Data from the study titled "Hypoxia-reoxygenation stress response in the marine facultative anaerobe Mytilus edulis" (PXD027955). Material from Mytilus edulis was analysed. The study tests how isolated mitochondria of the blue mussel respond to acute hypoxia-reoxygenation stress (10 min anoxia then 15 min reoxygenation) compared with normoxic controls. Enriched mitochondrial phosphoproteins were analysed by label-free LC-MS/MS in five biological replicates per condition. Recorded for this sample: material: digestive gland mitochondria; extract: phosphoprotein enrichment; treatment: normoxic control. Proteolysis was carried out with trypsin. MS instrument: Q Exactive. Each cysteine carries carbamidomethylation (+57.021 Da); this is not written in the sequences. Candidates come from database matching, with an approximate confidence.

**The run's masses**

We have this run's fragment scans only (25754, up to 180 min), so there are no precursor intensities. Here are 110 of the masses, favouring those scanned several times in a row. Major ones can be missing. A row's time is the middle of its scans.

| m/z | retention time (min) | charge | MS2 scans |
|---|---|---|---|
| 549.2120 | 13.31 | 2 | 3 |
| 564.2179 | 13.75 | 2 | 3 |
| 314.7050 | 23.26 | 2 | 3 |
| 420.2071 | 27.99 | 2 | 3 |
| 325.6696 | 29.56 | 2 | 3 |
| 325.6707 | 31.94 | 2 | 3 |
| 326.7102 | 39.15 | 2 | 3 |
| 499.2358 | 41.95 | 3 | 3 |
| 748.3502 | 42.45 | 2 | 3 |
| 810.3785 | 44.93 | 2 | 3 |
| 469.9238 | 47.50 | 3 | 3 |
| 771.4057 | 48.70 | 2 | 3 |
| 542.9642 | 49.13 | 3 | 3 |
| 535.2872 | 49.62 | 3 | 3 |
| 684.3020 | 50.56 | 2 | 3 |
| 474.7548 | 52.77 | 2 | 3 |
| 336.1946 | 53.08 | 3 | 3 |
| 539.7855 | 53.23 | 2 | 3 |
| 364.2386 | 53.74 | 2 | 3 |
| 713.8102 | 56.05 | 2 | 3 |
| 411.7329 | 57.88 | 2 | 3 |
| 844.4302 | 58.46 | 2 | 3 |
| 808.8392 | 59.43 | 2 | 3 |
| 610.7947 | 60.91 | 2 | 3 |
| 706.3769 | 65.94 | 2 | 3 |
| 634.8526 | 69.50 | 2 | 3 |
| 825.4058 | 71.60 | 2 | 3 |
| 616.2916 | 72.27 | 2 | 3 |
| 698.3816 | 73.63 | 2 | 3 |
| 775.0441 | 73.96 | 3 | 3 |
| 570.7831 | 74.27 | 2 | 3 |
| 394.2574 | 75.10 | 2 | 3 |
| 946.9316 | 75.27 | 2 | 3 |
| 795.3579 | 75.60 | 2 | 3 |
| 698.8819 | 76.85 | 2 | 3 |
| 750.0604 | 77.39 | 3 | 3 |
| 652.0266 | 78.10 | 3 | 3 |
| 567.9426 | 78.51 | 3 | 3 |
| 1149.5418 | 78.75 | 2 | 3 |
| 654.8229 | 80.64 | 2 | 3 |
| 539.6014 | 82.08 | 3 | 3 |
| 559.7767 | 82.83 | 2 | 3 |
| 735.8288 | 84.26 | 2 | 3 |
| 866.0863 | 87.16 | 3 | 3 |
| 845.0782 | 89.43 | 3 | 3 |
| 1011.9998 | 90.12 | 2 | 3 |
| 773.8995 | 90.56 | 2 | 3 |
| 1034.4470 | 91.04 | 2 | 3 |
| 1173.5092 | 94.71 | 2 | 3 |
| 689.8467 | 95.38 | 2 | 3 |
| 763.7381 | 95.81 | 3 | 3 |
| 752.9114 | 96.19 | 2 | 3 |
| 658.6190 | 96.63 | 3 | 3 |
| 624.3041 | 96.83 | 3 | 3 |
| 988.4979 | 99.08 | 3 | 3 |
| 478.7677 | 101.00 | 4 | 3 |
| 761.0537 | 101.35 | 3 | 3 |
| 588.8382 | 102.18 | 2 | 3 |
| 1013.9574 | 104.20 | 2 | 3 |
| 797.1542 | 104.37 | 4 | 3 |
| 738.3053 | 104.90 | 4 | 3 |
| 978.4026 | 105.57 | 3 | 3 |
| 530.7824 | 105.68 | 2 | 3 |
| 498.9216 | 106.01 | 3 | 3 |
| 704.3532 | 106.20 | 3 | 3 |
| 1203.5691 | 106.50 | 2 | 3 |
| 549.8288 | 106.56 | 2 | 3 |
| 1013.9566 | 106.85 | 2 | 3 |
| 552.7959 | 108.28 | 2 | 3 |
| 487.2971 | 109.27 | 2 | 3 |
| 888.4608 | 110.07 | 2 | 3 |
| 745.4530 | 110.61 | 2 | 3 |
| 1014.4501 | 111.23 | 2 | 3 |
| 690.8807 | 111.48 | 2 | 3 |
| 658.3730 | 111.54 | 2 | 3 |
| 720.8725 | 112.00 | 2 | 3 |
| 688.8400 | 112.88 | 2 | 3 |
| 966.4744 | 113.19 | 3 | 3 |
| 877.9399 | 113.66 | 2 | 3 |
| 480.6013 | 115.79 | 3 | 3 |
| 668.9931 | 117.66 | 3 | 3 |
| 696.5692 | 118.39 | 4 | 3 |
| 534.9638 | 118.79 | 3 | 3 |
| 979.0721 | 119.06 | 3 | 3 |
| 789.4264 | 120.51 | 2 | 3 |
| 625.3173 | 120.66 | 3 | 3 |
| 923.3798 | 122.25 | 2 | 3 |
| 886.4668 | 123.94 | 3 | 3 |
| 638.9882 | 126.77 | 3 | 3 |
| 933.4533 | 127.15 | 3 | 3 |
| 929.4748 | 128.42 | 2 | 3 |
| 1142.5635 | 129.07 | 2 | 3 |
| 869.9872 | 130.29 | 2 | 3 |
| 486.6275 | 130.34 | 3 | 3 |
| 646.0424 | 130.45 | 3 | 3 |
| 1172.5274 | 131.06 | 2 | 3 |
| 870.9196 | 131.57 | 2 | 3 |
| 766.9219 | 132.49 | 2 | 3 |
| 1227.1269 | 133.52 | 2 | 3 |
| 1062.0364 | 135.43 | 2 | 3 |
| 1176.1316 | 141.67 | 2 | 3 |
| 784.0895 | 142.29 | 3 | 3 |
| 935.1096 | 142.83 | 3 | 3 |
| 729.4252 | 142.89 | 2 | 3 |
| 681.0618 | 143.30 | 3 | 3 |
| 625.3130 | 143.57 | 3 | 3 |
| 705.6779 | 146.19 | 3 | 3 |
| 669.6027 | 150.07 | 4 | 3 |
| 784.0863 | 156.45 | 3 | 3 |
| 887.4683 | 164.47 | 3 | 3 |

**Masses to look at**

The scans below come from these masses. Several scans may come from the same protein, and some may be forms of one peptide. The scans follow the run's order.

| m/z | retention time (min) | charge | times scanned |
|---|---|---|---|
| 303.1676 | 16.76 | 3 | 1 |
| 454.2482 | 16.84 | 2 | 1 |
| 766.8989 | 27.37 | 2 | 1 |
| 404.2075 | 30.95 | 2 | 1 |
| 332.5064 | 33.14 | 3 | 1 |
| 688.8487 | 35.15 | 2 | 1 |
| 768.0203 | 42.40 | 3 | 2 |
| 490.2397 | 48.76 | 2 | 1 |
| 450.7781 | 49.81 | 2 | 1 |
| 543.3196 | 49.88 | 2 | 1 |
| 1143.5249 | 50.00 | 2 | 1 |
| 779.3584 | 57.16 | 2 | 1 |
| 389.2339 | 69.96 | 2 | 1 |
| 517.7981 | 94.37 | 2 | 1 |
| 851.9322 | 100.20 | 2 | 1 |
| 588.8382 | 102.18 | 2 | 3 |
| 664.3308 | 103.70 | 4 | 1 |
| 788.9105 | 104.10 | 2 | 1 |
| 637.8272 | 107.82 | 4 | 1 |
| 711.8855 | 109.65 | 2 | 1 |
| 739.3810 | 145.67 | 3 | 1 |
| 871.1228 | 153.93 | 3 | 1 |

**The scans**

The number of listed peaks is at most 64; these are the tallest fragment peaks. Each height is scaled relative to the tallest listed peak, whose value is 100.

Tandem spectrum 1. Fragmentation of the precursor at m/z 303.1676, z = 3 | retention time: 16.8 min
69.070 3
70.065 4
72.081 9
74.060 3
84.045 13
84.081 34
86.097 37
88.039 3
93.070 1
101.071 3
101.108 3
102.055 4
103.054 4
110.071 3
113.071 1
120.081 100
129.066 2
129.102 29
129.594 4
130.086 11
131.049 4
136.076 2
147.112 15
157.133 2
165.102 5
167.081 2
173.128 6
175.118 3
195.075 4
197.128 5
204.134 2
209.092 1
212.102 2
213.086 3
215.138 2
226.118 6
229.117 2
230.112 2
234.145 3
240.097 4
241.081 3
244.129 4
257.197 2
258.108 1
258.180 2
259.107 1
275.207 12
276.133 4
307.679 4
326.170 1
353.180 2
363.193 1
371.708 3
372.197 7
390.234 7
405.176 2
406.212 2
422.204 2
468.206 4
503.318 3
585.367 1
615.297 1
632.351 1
Peak labels:
- 74.060: y1++
- 84.045: E-H2O immonium
- 84.081: K-NH3 immonium
- 86.097: L/I immonium
- 88.039: D immonium
- 101.071: Q immonium
- 101.108: K immonium
- 102.055: E immonium
- 120.081: F immonium
- 129.102: y1-H2O+
- 129.594: y2-NH3++
- 130.086: y1-NH3+
- 147.112: y1+
- 229.117: internal-ID
- 230.112: internal-QE-CO
- 240.097: internal-QE-H2O
- 244.129: internal-DK
- 257.197: y2-H2O+
- 258.108: internal-QE
- 258.180: y2-NH3+
- 259.107: b2-NH3+
- 275.207: y2+
- 276.133: b2+
- 307.679: y5-H2O++
- 371.708: y6-H2O++
- 390.234: y3+
- 405.176: b3+
- 503.318: y4+
Leading candidate: FQEIDKK
Conf.: almost certain, 99%
Alternatives: -
Source protein: Amino acid transporter (MEDL_66542, A0A8S3VD63)

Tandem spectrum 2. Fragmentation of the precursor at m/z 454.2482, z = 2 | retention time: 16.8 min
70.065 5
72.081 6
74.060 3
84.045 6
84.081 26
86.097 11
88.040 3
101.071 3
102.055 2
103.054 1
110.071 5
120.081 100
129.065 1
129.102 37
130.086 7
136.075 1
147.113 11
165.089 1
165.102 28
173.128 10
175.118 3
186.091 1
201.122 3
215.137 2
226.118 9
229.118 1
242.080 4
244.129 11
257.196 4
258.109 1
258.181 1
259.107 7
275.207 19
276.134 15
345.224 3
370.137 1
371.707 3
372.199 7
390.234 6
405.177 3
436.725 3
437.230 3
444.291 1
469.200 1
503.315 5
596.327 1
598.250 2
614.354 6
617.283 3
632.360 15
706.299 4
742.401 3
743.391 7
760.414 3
Same neutral mass as scan 1, in a different charge state and at about the same time. Shared peaks include that scan's b2+, b3+, y1+, y2+, y3+ and y4+.
Peak labels:
- 84.045: E-H2O immonium
- 84.081: K-NH3 immonium
- 86.097: L/I immonium
- 88.040: D immonium
- 101.071: Q immonium
- 102.055: E immonium
- 120.081: F immonium
- 129.102: y1-H2O+
- 130.086: y1-NH3+
- 147.113: y1+
- 201.122: internal-ID-CO
- 229.118: internal-ID
- 244.129: internal-DK
- 257.196: y2-H2O+
- 258.109: internal-QE
- 258.181: y2-NH3+
- 259.107: b2-NH3+
- 275.207: y2+
- 276.134: b2+
- 371.707: y6-H2O++
- 372.199: y6-NH3++
- 390.234: y3+
- 405.177: b3+
- 503.315: y4+
- 614.354: y5-H2O+
- 632.360: y5+
- 742.401: y6-H2O+
- 743.391: y6-NH3+
- 760.414: y6+
Leading candidate: FQEIDKK
Conf.: almost certain, 99%
Alternatives: -
Source protein: Amino acid transporter (MEDL_66542, A0A8S3VD63)

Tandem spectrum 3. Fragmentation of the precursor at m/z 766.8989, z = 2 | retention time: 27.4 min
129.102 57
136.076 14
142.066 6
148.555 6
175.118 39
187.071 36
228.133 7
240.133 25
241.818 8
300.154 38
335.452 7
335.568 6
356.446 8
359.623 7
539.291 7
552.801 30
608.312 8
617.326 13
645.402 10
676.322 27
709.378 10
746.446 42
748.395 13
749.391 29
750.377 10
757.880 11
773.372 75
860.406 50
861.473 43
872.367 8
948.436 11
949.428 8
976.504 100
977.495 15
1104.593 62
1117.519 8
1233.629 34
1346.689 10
Peak labels:
- 175.118: y1+
- 187.071: b2+
- 300.154: b3+
- 552.801: y9++
- 608.312: y10-H2O++
- 617.326: y10++
- 645.402: y5+
- 709.378: y12++
- 746.446: y6+
- 861.473: y7+
- 976.504: y8+
- 1104.593: y9+
- 1233.629: y10+
Leading candidate: DALEKDDTTIQKR
Conf.: almost certain, 99%
Alternatives: -
Source protein: Cytochrome P450 (MEDL_14153, A0A8S3QR26)

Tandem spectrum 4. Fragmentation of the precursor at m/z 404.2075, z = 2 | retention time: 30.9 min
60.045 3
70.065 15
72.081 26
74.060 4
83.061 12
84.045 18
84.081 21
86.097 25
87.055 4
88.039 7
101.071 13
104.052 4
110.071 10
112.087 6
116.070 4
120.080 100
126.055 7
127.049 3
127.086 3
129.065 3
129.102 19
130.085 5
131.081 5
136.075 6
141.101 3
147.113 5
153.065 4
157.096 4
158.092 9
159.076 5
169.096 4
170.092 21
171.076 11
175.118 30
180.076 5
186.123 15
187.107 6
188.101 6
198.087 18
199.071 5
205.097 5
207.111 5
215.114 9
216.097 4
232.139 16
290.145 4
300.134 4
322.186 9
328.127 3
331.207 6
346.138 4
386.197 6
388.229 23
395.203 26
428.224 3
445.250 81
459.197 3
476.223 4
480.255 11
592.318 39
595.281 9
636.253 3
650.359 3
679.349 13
Peak labels:
- 60.045: S immonium
- 72.081: V immonium
- 84.045: Q-NH3 immonium
- 101.071: a1+
- 112.087: R-NH3 immonium
- 120.080: F immonium
- 129.102: internal-GV-CO
- 157.096: internal-GV
- 158.092: y1-NH3+
- 175.118: y1+
- 188.101: a2+
- 198.087: b2-H2O+
- 199.071: b2-NH3+
- 205.097: internal-FG
- 215.114: y2-NH3+
- 216.097: b2+
- 232.139: y2+
- 331.207: y3+
- 346.138: b3-NH3+
- 388.229: y4+
- 395.203: parent-H2O++
- 428.224: y5-NH3+
- 445.250: y5+
- 459.197: b5-H2O+
- 592.318: y6+
- 679.349: y7+
Leading candidate: QSFGGVGR
Conf.: almost certain, 99%
Alternatives: -
Source protein: K16330 (MEDL_6946, A0A8S3QAM9)

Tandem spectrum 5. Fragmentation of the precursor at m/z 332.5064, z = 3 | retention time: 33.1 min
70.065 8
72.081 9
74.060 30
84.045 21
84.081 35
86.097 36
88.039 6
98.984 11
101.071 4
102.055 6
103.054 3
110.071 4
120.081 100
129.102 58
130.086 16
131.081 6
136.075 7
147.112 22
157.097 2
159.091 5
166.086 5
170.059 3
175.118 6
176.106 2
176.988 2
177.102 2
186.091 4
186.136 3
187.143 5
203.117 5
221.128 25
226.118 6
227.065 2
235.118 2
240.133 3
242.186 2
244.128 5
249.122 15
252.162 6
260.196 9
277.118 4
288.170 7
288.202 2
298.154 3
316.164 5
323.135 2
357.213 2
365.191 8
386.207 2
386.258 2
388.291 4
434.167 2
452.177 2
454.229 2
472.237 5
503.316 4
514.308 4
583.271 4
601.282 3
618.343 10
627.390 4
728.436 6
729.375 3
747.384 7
Peak labels:
- 74.060: y1++
- 84.045: E-H2O immonium
- 84.081: K-NH3 immonium
- 86.097: L/I immonium
- 88.039: D immonium
- 102.055: E immonium
- 120.081: F immonium
- 129.102: y1-H2O+
- 130.086: y1-NH3+
- 147.112: y1+
- 186.136: y3-NH3++
- 221.128: a2+
- 242.186: y2-H2O+
- 244.128: internal-DK
- 249.122: b2+
- 252.162: y4++
- 260.196: y2+
- 277.118: internal-FE
- 357.213: internal-DKL
- 365.191: y6-H2O++
- 388.291: y3+
- 472.237: internal-DDKL
- 503.316: y4+
- 618.343: y5+
- 729.375: y6-H2O+
- 747.384: y6+
Leading candidate: TFEDDKLK
Conf.: almost certain, 99%
Alternatives: -
Source protein: Cytochrome P450 (MEDL_14153, A0A8S3QR26)

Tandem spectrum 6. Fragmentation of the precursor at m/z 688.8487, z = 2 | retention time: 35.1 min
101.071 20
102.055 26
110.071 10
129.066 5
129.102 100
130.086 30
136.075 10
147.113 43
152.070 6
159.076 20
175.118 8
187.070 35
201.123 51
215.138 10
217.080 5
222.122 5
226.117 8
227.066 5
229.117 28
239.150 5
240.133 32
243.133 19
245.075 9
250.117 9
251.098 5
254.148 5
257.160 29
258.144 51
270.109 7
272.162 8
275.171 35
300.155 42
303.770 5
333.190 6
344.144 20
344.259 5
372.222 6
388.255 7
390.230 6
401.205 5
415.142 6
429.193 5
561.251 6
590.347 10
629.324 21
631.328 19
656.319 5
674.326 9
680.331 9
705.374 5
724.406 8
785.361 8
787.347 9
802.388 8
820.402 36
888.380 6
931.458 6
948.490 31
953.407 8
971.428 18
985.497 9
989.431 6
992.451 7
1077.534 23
Against scan 3, the neutral mass is about 156.10 Da lighter. Shared peaks include that scan's b2+ and b3+. Shifted by that mass: that scan's y6+ to 590.347 (y5+ here), y7+ to 705.374 (y6+ here), y8+ to 820.402 (y7+ here), y9+ to 948.490 (y8+ here), y10+ to 1077.534 (y9+ here).
Peak labels:
- 101.071: Q immonium
- 102.055: E immonium
- 129.102: y1-H2O+
- 130.086: y1-NH3+
- 147.113: y1+
- 159.076: a2+
- 187.070: b2+
- 215.138: internal-TI
- 217.080: internal-DT
- 243.133: internal-LE
- 257.160: y2-H2O+
- 258.144: y2-NH3+
- 272.162: a3+
- 275.171: y2+
- 300.155: b3+
- 388.255: y3+
- 429.193: b4+
- 590.347: y5+
- 631.328: y11++
- 680.331: parent-NH3++
- 705.374: y6+
- 787.347: b7+
- 802.388: y7-H2O+
- 820.402: y7+
- 888.380: b8+
- 931.458: y8-NH3+
- 948.490: y8+
- 971.428: b9-H2O+
- 989.431: b9+
- 1077.534: y9+
Leading candidate: DALEKDDTTIQK
Conf.: almost certain, 99%
Alternatives: -
Source protein: Cytochrome P450 (MEDL_14153, A0A8S3QR26)

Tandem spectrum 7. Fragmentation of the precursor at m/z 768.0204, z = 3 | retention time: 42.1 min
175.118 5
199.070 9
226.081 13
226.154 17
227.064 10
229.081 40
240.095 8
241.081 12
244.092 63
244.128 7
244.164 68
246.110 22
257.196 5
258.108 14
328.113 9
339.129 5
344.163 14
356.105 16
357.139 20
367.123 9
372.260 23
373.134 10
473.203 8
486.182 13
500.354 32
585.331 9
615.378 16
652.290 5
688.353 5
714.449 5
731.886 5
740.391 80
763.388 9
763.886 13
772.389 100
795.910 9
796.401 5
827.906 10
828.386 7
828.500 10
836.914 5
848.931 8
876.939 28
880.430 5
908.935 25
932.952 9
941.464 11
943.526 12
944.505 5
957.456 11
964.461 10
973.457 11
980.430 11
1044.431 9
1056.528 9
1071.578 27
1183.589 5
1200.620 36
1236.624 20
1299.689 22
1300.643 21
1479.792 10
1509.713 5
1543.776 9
Peak labels:
- 226.154: y2-H2O+
- 229.081: b2+
- 240.095: internal-QE-H2O
- 244.092: internal-DQ
- 244.128: internal-DK
- 244.164: y2+
- 257.196: internal-KK
- 258.108: internal-QE
- 339.129: b3-H2O+
- 344.163: internal-PM[Oxidation]V
- 357.139: b3+
- 372.260: y3+
- 373.134: internal-DQE
- 473.203: internal-EPM[Oxidation]V
- 486.182: b4+
- 500.354: y4+
- 615.378: y5+
- 714.449: y6+
- 740.391: y13-CH4SO++
- 763.388: y13-H2O++
- 763.886: y13-NH3++
- 772.389: y13++
- 827.906: y14-H2O++
- 828.386: y14-NH3++
- 828.500: y7+
- 836.914: y14++
- 876.939: y16-CH4SO++
- 880.430: y15++
- 908.935: y16++
- 941.464: y17-CH4SO++
- 943.526: y8+
- 964.461: y17-H2O++
- 973.457: y17++
- 1071.578: y9+
- 1183.589: y10-NH3+
- 1200.620: y10+
- 1299.689: y11+
- 1543.776: y13+
Leading candidate: [Acetyl]-ADQEGSEPM[Oxidation]VEQDNVDKKPK
Conf.: almost certain, 99%
Alternatives: -
Source protein: Amino acid transporter (MEDL_66542, A0A8S3VD63)

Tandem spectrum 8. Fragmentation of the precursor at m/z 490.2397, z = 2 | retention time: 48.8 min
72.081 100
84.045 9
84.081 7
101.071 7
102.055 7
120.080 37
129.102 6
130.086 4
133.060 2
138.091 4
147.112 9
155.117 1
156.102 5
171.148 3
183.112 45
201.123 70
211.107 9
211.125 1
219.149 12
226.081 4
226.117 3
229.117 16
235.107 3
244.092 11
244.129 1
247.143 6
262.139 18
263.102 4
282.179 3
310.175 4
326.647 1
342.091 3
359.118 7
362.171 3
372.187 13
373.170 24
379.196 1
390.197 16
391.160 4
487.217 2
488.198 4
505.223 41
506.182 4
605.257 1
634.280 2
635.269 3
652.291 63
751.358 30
Peak labels:
- 72.081: V immonium
- 84.045: E-H2O immonium
- 84.081: K-NH3 immonium
- 102.055: E immonium
- 120.080: F immonium
- 129.102: y1-H2O+
- 130.086: y1-NH3+
- 147.112: y1+
- 201.123: a2+
- 211.107: b2-H2O+
- 219.149: internal-FV-CO
- 229.117: b2+
- 244.129: y2-H2O+
- 247.143: internal-FV
- 262.139: y2+
- 487.217: b4-H2O+
- 505.223: b4+
- 751.358: y6+
Leading candidate: LDEFVNDK
Conf.: about even, 40%
Alternatives: -
Source protein: EGF-like domain-containing protein (MEDL_49067, A0A8S3TSA7), if the peptide is right

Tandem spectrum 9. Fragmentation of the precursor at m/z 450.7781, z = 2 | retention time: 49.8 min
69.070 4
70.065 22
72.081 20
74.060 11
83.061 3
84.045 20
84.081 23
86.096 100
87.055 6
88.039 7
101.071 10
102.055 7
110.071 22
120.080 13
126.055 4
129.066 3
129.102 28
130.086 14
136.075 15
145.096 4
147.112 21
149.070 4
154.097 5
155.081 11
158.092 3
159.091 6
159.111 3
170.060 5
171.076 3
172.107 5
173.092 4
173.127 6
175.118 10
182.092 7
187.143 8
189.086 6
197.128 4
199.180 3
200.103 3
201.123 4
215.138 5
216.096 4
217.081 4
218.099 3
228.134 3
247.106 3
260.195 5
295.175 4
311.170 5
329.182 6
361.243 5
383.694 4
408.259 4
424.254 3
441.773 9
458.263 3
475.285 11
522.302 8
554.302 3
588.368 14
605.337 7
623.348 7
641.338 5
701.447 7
Peak labels:
- 74.060: T immonium
- 84.045: Q-NH3 immonium
- 84.081: K-NH3 immonium
- 86.096: L/I immonium
- 87.055: N immonium
- 101.071: a1+
- 129.102: y1-H2O+
- 130.086: y1-NH3+
- 147.112: y1+
- 172.107: a2+
- 182.092: b2-H2O+
- 187.143: internal-TI-CO
- 197.128: internal-TI-H2O
- 200.103: b2+
- 215.138: internal-TI
- 216.096: internal-NT
- 228.134: internal-LN
- 260.195: y2+
- 295.175: b3-H2O+
- 311.170: internal-LNT-H2O
- 329.182: internal-LNT
- 361.243: y3+
- 408.259: b4-H2O+
- 441.773: parent-H2O++
- 458.263: y4-NH3+
- 475.285: y4+
- 522.302: b5-H2O+
- 588.368: y5+
- 623.348: b6-H2O+
- 701.447: y6+
Leading candidate: QALLNTIK
Conf.: almost certain, 99%
Alternatives: -
Source protein: Uncharacterized protein (MEDL_9947, A0A8S3QMV5)

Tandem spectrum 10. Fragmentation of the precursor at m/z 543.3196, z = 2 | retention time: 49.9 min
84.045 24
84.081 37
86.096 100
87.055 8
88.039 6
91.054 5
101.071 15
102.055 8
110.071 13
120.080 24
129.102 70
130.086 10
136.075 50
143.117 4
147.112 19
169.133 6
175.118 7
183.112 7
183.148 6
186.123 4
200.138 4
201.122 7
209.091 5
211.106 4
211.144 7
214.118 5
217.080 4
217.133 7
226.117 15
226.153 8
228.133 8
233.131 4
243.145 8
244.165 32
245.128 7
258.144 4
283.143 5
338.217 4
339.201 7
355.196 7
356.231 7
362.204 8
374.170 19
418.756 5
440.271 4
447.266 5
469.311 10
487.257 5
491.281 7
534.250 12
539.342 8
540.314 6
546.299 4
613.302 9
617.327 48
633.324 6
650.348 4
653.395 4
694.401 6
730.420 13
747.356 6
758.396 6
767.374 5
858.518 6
Peak labels:
- 84.045: E-H2O immonium
- 84.081: K-NH3 immonium
- 86.096: L/I immonium
- 87.055: N immonium
- 102.055: E immonium
- 120.080: F immonium
- 129.102: y1-H2O+
- 130.086: y1-NH3+
- 147.112: y1+
- 200.138: a2+
- 211.106: b2-NH3+
- 226.153: b4-H2O++
- 228.133: b2+
- 244.165: y2+
- 338.217: b3-H2O+
- 339.201: b3-NH3+
- 355.196: y3-H2O+
- 356.231: b3+
- 374.170: internal-PFE
- 469.311: b4+
- 487.257: internal-IPFE
- 617.327: y5+
- 730.420: y6+
- 858.518: y7+
Leading candidate: INKIPFEPK
Conf.: almost certain, 99%
Alternatives: -
Source protein: GST (MEDL_23377, A0A8S3RSB2)
Another precursor seems to contribute: NSKPIIQVNVGDSQK (3+, m/z 542.96): y3+ 362.204, y5+ 534.250, b5+ 540.314, b6+ 653.395, y7+ 747.356

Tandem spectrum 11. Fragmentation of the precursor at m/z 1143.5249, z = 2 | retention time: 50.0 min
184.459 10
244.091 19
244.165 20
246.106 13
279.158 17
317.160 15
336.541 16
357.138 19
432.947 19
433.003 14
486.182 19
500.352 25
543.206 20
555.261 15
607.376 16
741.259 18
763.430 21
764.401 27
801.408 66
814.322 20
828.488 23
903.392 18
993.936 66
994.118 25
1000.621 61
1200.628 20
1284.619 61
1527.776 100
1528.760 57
Compared with scan 7, the neutral mass is about 16.00 Da lighter. The peaks in common include scan 7's b3+, b4+, y2+, y4+, y7+ and y10+. Moved by the same mass, divided by the ion's charge: that scan's y13+ to 1527.776, y13++ to 764.401.
Peak labels:
- 244.165: y2+
- 357.138: b3+
- 486.182: b4+
- 500.352: y4+
- 543.206: b5+
- 741.259: b7-H2O+
- 764.401: y13++
- 828.488: y7+
- 1200.628: y10+
- 1527.776: y13+
Leading candidate: [Acetyl]-ADQEGSEPMVEQDNVDKKPK
Conf.: highly likely, 90%
Alternatives: -
Source protein: Amino acid transporter (MEDL_66542, A0A8S3VD63)

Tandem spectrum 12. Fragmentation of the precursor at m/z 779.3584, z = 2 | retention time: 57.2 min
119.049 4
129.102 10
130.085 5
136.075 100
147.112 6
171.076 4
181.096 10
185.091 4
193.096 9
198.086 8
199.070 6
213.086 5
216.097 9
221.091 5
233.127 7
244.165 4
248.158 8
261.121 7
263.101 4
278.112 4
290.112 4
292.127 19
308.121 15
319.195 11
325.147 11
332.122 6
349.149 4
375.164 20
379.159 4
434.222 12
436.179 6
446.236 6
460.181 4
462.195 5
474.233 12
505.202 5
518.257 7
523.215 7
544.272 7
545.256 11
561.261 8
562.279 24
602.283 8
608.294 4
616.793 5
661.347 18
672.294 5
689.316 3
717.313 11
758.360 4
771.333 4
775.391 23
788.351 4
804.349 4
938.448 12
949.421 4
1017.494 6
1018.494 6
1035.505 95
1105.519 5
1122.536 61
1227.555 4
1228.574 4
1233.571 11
Peak labels:
- 129.102: y1-H2O+
- 130.085: y1-NH3+
- 136.075: Y immonium
- 147.112: y1+
- 185.091: internal-SP
- 193.096: internal-GY-CO
- 198.086: internal-QS-H2O
- 216.097: internal-QS
- 221.091: internal-GY
- 233.127: internal-PY-CO
- 248.158: y2+
- 261.121: internal-PY
- 278.112: internal-YN
- 290.112: b3-H2O+
- 292.127: internal-YQ
- 308.121: b3+
- 319.195: y3+
- 349.149: internal-GYQ
- 375.164: internal-PYN
- 379.159: internal-YQS
- 434.222: y4+
- 436.179: b4+
- 462.195: internal-SPYN
- 474.233: internal-PYNV
- 505.202: b5-H2O+
- 518.257: y9++
- 523.215: b5+
- 544.272: y5-H2O+
- 545.256: y5-NH3+
- 562.279: y5+
- 616.793: y11-H2O++
- 661.347: y6+
- 717.313: internal-PYNVQD
- 758.360: y7-NH3+
- 775.391: y7+
- 938.448: y8+
- 1017.494: y9-H2O+
- 1018.494: y9-H2O+ isotope
- 1035.505: y9+
- 1122.536: y10+
- 1233.571: y11-NH3+
Leading candidate: SGYQSPYNVQDATK
Conf.: almost certain, 99%
Alternatives: -
Source protein: K16330 (MEDL_6946, A0A8S3QAM9)

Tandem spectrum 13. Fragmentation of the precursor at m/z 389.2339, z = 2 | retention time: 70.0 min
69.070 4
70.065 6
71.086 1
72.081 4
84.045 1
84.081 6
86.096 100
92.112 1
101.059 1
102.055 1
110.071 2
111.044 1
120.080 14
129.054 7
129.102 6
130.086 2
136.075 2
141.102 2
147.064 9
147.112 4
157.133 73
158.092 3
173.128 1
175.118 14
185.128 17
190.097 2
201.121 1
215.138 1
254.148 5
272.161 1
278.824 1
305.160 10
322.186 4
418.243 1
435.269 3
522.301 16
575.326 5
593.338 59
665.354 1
Peak labels:
- 86.096: L/I immonium
- 120.080: F immonium
- 157.133: a2+
- 158.092: y1-NH3+
- 173.128: internal-SL-CO
- 175.118: y1+
- 185.128: b2+
- 201.121: internal-SL
- 254.148: internal-IAS-H2O
- 272.161: internal-IAS
- 305.160: y2-NH3+
- 322.186: y2+
- 418.243: y3-NH3+
- 435.269: y3+
- 522.301: y4+
- 575.326: y5-H2O+
- 593.338: y5+
Leading candidate: AIASLFR
Conf.: almost certain, 99%
Alternatives: -
Source protein: Cytochrome P450 (MEDL_14153, A0A8S3QR26)

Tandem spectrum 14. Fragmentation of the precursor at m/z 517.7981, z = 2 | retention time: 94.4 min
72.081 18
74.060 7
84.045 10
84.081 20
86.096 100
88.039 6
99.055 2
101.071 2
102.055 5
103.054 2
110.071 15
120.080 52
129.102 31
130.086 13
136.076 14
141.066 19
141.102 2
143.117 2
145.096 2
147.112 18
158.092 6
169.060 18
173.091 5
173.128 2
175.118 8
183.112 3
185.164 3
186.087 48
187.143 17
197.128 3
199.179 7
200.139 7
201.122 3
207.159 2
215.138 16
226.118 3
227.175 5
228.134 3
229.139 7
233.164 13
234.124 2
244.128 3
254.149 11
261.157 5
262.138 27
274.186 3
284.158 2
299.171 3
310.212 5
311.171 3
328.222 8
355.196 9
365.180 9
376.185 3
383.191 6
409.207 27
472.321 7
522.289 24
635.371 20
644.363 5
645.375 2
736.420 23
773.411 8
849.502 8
Peak labels:
- 74.060: T immonium
- 84.081: K-NH3 immonium
- 86.096: L/I immonium
- 88.039: D immonium
- 120.080: F immonium
- 129.102: y1-H2O+
- 130.086: y1-NH3+
- 147.112: y1+
- 158.092: a2+
- 169.060: b2-NH3+
- 186.087: b2+
- 187.143: internal-LT-CO
- 197.128: internal-LT-H2O
- 199.179: internal-IL-CO
- 200.139: internal-NL-CO
- 215.138: internal-LT
- 227.175: internal-IL
- 228.134: internal-NL
- 233.164: internal-LF-CO
- 244.128: y2-H2O+
- 261.157: internal-LF
- 262.138: y2+
- 299.171: b3+
- 310.212: internal-LTI-H2O
- 328.222: internal-LTI
- 376.185: internal-LFD
- 383.191: b4-NH3+
- 409.207: y3+
- 522.289: y4+
- 635.371: y5+
- 736.420: y6+
- 849.502: y7+
Leading candidate: ANLTILFDK
Conf.: almost certain, 99%
Alternatives: -
Source protein: Uncharacterized protein (MEDL_9947, A0A8S3QMV5)

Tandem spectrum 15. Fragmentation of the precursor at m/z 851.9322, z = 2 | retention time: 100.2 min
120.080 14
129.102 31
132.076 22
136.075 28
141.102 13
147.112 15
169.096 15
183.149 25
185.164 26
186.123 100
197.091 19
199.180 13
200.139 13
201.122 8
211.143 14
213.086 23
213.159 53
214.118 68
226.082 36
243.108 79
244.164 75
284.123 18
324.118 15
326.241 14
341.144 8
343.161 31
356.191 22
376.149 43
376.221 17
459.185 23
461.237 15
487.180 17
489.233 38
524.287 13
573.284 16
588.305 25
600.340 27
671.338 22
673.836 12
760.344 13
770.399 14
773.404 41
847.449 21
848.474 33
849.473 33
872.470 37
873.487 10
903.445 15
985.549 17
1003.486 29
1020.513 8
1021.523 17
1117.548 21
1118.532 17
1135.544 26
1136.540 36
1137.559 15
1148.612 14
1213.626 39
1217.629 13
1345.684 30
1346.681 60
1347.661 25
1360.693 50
Peak labels:
- 129.102: y1-H2O+
- 136.075: Y immonium
- 147.112: y1+
- 186.123: a2+
- 197.091: b2-NH3+
- 214.118: b2+
- 244.164: y2+
- 343.161: b3+
- 376.149: internal-PDY
- 376.221: internal-YLV
- 489.233: internal-PDYL
- 573.284: y5+
- 773.404: y7+
- 872.470: y8+
- 985.549: y9+
- 1148.612: y10+
- 1360.693: y12+
Leading candidate: NVEPDYLVTVDVDPK
Conf.: almost certain, 99%
Alternatives: -
Source protein: SELENBP1 (MEDL_16819, A0A8S3R0G6)

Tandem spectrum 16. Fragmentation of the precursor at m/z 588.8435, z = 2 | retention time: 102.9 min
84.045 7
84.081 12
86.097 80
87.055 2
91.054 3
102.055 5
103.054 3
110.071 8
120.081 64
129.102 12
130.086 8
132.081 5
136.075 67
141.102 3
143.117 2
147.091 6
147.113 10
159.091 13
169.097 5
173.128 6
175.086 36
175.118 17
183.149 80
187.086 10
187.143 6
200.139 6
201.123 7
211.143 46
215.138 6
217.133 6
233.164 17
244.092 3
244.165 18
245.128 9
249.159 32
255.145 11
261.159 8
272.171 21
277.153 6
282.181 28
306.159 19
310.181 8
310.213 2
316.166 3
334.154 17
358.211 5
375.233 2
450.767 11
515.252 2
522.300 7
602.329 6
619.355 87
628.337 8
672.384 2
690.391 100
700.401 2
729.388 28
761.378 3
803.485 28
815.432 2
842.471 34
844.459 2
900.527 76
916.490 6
Peak labels:
- 86.097: L/I immonium
- 120.081: F immonium
- 136.075: Y immonium
- 141.102: internal-AP-CO
- 169.097: internal-AP
- 173.128: internal-IS-CO
- 175.118: y1+
- 183.149: internal-PI-CO
- 201.123: internal-IS
- 211.143: internal-PI
- 217.133: internal-PF-CO
- 233.164: internal-FI-CO
- 245.128: internal-PF
- 249.159: a2+
- 261.159: internal-FI
- 277.153: b2+
- 282.181: internal-PIA
- 310.181: y5++
- 316.166: internal-APF
- 358.211: y3-NH3+
- 375.233: y3+
- 450.767: y8++
- 522.300: y4+
- 602.329: y5-NH3+
- 619.355: y5+
- 672.384: y6-H2O+
- 690.391: y6+
- 900.527: y8+
Leading candidate: LYPIAPFISR
Conf.: almost certain, 99%
Alternatives: -
Source protein: Cytochrome P450 (MEDL_14153, A0A8S3QR26)

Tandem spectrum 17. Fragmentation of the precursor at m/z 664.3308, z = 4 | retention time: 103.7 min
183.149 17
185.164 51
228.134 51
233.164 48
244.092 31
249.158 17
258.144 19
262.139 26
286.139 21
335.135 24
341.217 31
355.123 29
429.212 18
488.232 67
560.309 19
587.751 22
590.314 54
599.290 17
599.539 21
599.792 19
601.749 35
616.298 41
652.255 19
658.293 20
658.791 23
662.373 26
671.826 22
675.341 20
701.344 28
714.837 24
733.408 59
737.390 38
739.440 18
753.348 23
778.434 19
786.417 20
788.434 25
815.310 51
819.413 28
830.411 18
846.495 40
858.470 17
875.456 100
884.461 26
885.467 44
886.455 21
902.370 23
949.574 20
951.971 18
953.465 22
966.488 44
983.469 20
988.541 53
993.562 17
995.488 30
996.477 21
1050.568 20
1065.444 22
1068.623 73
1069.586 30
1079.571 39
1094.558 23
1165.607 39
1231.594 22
Peak labels:
- 233.164: a2+
- 258.144: y2-H2O+
- 590.314: y5+
- 599.290: y20++++
- 599.539: y20++++ isotope
- 599.792: y20++++ 2nd isotope
- 701.344: y6-NH3+
- 786.417: b7+
- 819.413: y7+
- 966.488: y8+
- 983.469: y16++
- 1079.571: y9+
Leading candidate: FIPPSFPNM[Oxidation]DYHLIFTQGKEEK
Conf.: highly likely, 90%
Alternatives: -
Source protein: HM13 (MEDL_18272, A0A8S3RFK2)

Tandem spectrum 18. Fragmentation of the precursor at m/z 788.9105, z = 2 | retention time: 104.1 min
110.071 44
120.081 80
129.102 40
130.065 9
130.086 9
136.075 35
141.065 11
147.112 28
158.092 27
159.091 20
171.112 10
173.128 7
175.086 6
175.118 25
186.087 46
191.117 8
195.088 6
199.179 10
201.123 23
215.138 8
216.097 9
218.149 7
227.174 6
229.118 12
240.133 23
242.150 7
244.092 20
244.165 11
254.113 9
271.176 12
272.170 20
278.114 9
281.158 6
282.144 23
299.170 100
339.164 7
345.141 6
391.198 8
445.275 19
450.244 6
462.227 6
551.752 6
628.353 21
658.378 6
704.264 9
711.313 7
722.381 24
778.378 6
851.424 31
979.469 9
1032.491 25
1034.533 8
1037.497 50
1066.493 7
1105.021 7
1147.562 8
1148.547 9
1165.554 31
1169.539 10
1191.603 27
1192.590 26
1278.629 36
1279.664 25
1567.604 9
Peak labels:
- 129.102: y1-H2O+
- 130.086: y1-NH3+
- 136.075: Y immonium
- 147.112: y1+
- 158.092: a2+
- 159.091: W immonium
- 186.087: b2+
- 199.179: internal-LL-CO
- 201.123: y2-NH3+
- 216.097: internal-EN-CO
- 218.149: y2+
- 227.174: internal-LL
- 242.150: internal-LQ
- 244.092: internal-EN
- 271.176: a3+
- 278.114: internal-NY
- 281.158: b3-H2O+
- 282.144: b3-NH3+
- 299.170: b3+
- 391.198: internal-YNL
- 445.275: y4+
- 722.381: y6+
- 851.424: y7+
- 1037.497: y8+
- 1165.554: y9+
Leading candidate: NALLQWENYNLAK
Conf.: almost certain, 99%
Alternatives: -
Source protein: G-protein coupled receptors family 1 profile domain-containing protein (MEDL_5217, A0A8S3Q1W0)

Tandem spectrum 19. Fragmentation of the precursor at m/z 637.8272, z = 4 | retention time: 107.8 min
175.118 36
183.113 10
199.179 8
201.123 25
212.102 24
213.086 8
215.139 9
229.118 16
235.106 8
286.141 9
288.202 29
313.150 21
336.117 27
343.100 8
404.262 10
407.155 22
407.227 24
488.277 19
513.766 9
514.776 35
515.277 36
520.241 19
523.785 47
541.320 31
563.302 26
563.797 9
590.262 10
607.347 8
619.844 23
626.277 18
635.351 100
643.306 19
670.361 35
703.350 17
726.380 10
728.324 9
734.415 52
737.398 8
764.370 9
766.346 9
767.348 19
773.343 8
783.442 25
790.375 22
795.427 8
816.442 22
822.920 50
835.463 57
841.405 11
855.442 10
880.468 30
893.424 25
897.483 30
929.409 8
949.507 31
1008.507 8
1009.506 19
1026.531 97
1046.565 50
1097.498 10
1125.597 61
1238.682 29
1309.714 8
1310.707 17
Peak labels:
- 175.118: y1+
- 183.113: b2-H2O+
- 201.123: b2+
- 229.118: internal-VE
- 235.106: internal-YA
- 286.141: internal-LGD
- 336.117: internal-GDY
- 404.262: y3+
- 407.155: internal-GDYA
- 513.766: y8++
- 541.320: y4+
- 563.302: y9++
- 619.844: y10++
- 626.277: b7-NH3+
- 643.306: b7+
- 670.361: y5+
- 773.343: b8-NH3+
- 783.442: y6+
- 790.375: b8+
- 822.920: y14++
- 880.468: y7-NH3+
- 897.483: y7+
- 1008.507: y8-H2O+
- 1009.506: y8-NH3+
- 1026.531: y8+
- 1125.597: y9+
- 1238.682: y10+
- 1309.714: y11+
- 1310.707: y11+ isotope
Leading candidate: LSAAEGNFLGDYALVENLEHTKR as its M+1 isotope
Conf.: almost certain, 99%
Alternatives: -
Source protein: Uncharacterized protein (MEDL_9947, A0A8S3QMV5)

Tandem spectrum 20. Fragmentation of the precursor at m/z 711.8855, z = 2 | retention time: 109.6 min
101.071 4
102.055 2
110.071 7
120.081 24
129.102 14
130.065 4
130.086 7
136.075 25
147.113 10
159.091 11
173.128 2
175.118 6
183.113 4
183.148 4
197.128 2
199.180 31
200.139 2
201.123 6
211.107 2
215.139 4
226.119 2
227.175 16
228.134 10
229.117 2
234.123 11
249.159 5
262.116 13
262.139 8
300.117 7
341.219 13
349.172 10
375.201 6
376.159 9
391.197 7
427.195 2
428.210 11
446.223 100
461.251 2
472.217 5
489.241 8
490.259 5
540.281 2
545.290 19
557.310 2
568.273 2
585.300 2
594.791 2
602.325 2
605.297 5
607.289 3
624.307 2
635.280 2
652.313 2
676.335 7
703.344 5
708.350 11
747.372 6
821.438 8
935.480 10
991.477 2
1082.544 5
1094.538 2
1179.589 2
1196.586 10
Peak labels:
- 120.081: F immonium
- 129.102: y1-H2O+
- 130.086: y1-NH3+
- 136.075: Y immonium
- 147.113: y1+
- 197.128: internal-VP
- 199.180: a2+
- 200.139: internal-LN-CO
- 227.175: b2+
- 228.134: internal-LN
- 234.123: internal-NF-CO
- 262.116: internal-NF
- 262.139: y2+
- 300.117: internal-PSD
- 341.219: b3+
- 349.172: y3+
- 375.201: internal-LNF
- 376.159: internal-NFN
- 391.197: internal-NLY
- 428.210: y4-H2O+
- 446.223: y4+
- 489.241: internal-LNFN
- 545.290: y5+
- 585.300: b5-NH3+
- 602.325: b5+
- 708.350: y6+
- 821.438: y7+
- 935.480: y8+
- 1082.544: y9+
- 1196.586: y10+
Leading candidate: ILNFNLYVPSDK
Conf.: almost certain, 99%
Alternatives: -
Source protein: SEPN1 (MEDL_64883, A0A8S3V5T6)

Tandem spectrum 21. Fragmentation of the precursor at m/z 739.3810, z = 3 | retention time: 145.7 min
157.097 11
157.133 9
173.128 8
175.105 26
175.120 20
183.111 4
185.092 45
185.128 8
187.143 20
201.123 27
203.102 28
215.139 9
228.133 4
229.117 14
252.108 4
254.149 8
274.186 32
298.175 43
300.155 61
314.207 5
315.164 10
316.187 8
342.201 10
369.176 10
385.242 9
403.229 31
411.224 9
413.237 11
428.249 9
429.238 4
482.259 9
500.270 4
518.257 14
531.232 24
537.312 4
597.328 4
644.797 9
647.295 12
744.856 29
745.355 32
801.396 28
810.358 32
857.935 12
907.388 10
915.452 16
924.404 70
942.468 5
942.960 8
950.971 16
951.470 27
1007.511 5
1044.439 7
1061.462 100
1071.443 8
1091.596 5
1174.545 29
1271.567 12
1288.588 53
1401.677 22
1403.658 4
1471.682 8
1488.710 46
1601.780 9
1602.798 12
Peak labels: -
Leading candidate: not identified

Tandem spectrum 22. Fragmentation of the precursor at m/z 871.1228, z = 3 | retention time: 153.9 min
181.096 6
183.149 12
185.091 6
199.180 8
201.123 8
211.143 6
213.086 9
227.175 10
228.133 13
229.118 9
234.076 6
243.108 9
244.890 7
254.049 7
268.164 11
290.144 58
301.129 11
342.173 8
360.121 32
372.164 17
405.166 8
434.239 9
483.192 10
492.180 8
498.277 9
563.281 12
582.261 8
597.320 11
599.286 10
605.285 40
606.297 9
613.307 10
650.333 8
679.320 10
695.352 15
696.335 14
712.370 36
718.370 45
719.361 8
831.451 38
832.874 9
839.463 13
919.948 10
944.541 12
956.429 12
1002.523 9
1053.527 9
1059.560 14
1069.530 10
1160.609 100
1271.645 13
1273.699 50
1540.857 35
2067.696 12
Peak labels:
- 183.149: internal-LP-CO
- 185.091: internal-PD-CO
- 199.180: internal-LI-CO
- 201.123: internal-LS
- 211.143: internal-LP
- 213.086: internal-PD
- 227.175: internal-LI
- 228.133: b2+
- 229.118: internal-DI
- 243.108: internal-QN
- 268.164: internal-PGL
- 290.144: y2+
- 301.129: internal-NW
- 342.173: b3+
- 360.121: internal-PDM[Oxidation]
- 372.164: internal-NWA
- 405.166: y3+
- 582.261: b5-NH3+
- 597.320: internal-PGLITD
- 599.286: b5+
- 605.285: y5+
- 695.352: b6-NH3+
- 712.370: b6+
- 718.370: y6+
- 831.451: y7+
- 944.541: y8+
- 1059.560: y9+
- 1160.609: y10+
- 1273.699: y11+
- 1540.857: y14+
Leading candidate: VQNWALPDM[Oxidation]PGLITDILLSLDDR
Conf.: almost certain, 99%
Alternatives: -
Source protein: SELENBP1 (MEDL_16819, A0A8S3R0G6)

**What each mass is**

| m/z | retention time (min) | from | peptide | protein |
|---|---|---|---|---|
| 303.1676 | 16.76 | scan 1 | FQEIDKK | Amino acid transporter (A0A8S3VD63) |
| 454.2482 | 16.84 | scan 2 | FQEIDKK | Amino acid transporter (A0A8S3VD63) |
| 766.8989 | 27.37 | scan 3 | DALEKDDTTIQKR | Cytochrome P450 (A0A8S3QR26) |
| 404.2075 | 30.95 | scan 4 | QSFGGVGR | K16330 (A0A8S3QAM9) |
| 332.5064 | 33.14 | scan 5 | TFEDDKLK | Cytochrome P450 (A0A8S3QR26) |
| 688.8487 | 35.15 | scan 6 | DALEKDDTTIQK | Cytochrome P450 (A0A8S3QR26) |
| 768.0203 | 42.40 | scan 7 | [Acetyl]-ADQEGSEPM[Oxidation]VEQDNVDKKPK | Amino acid transporter (A0A8S3VD63) |
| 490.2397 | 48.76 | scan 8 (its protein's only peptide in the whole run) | LDEFVNDK (only a guess) | EGF-like domain-containing protein (A0A8S3TSA7), if the peptide is right (rests on one peptide) |
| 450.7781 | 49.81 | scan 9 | QALLNTIK | Uncharacterized protein (A0A8S3QMV5) |
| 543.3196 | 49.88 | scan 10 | INKIPFEPK | GST (A0A8S3RSB2) |
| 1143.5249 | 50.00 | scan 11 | [Acetyl]-ADQEGSEPMVEQDNVDKKPK | Amino acid transporter (A0A8S3VD63) |
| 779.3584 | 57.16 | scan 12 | SGYQSPYNVQDATK | K16330 (A0A8S3QAM9) |
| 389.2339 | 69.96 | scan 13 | AIASLFR | Cytochrome P450 (A0A8S3QR26) |
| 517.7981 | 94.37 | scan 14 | ANLTILFDK | Uncharacterized protein (A0A8S3QMV5) |
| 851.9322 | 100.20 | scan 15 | NVEPDYLVTVDVDPK | SELENBP1 (A0A8S3R0G6) |
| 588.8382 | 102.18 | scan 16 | LYPIAPFISR | Cytochrome P450 (A0A8S3QR26) |
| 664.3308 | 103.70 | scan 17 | FIPPSFPNM[Oxidation]DYHLIFTQGKEEK | HM13 (A0A8S3RFK2) |
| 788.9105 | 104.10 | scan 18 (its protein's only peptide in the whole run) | NALLQWENYNLAK | G-protein coupled receptors family 1 profile domain-containing protein (A0A8S3Q1W0) (rests on one peptide) |
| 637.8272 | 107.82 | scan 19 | LSAAEGNFLGDYALVENLEHTKR as its M+1 isotope | Uncharacterized protein (A0A8S3QMV5) |
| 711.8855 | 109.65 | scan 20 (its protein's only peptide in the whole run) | ILNFNLYVPSDK | SEPN1 (A0A8S3V5T6) (rests on one peptide) |
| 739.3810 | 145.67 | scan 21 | no label | - |
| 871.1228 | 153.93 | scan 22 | VQNWALPDM[Oxidation]PGLITDILLSLDDR | SELENBP1 (A0A8S3R0G6) |

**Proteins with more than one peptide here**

- Scans 1, 2, 7 and 11: 2 peptides of Amino acid transporter (MEDL_66542, A0A8S3VD63). These scans cover residues 2-21 and 202-208 of its 588 residues.
- Scans 3, 5, 6, 13 and 16: 5 peptides of Cytochrome P450 (MEDL_14153, A0A8S3QR26). These scans cover residues 48-55, 121-127, 231-243 and 325-334 of its 455 residues.
- Scans 4 and 12: 2 peptides of K16330 (MEDL_6946, A0A8S3QAM9). These scans cover residues 33-46 and 231-238 of its 639 residues.
- Scans 9, 14 and 19: 3 peptides of Uncharacterized protein (MEDL_9947, A0A8S3QMV5). These scans cover residues 113-120, 1307-1315 and 2621-2643 of its 3482 residues.
- Scans 15 and 22: 2 peptides of SELENBP1 (MEDL_16819, A0A8S3R0G6). These scans cover residues 44-58 and 303-325 of its 486 residues.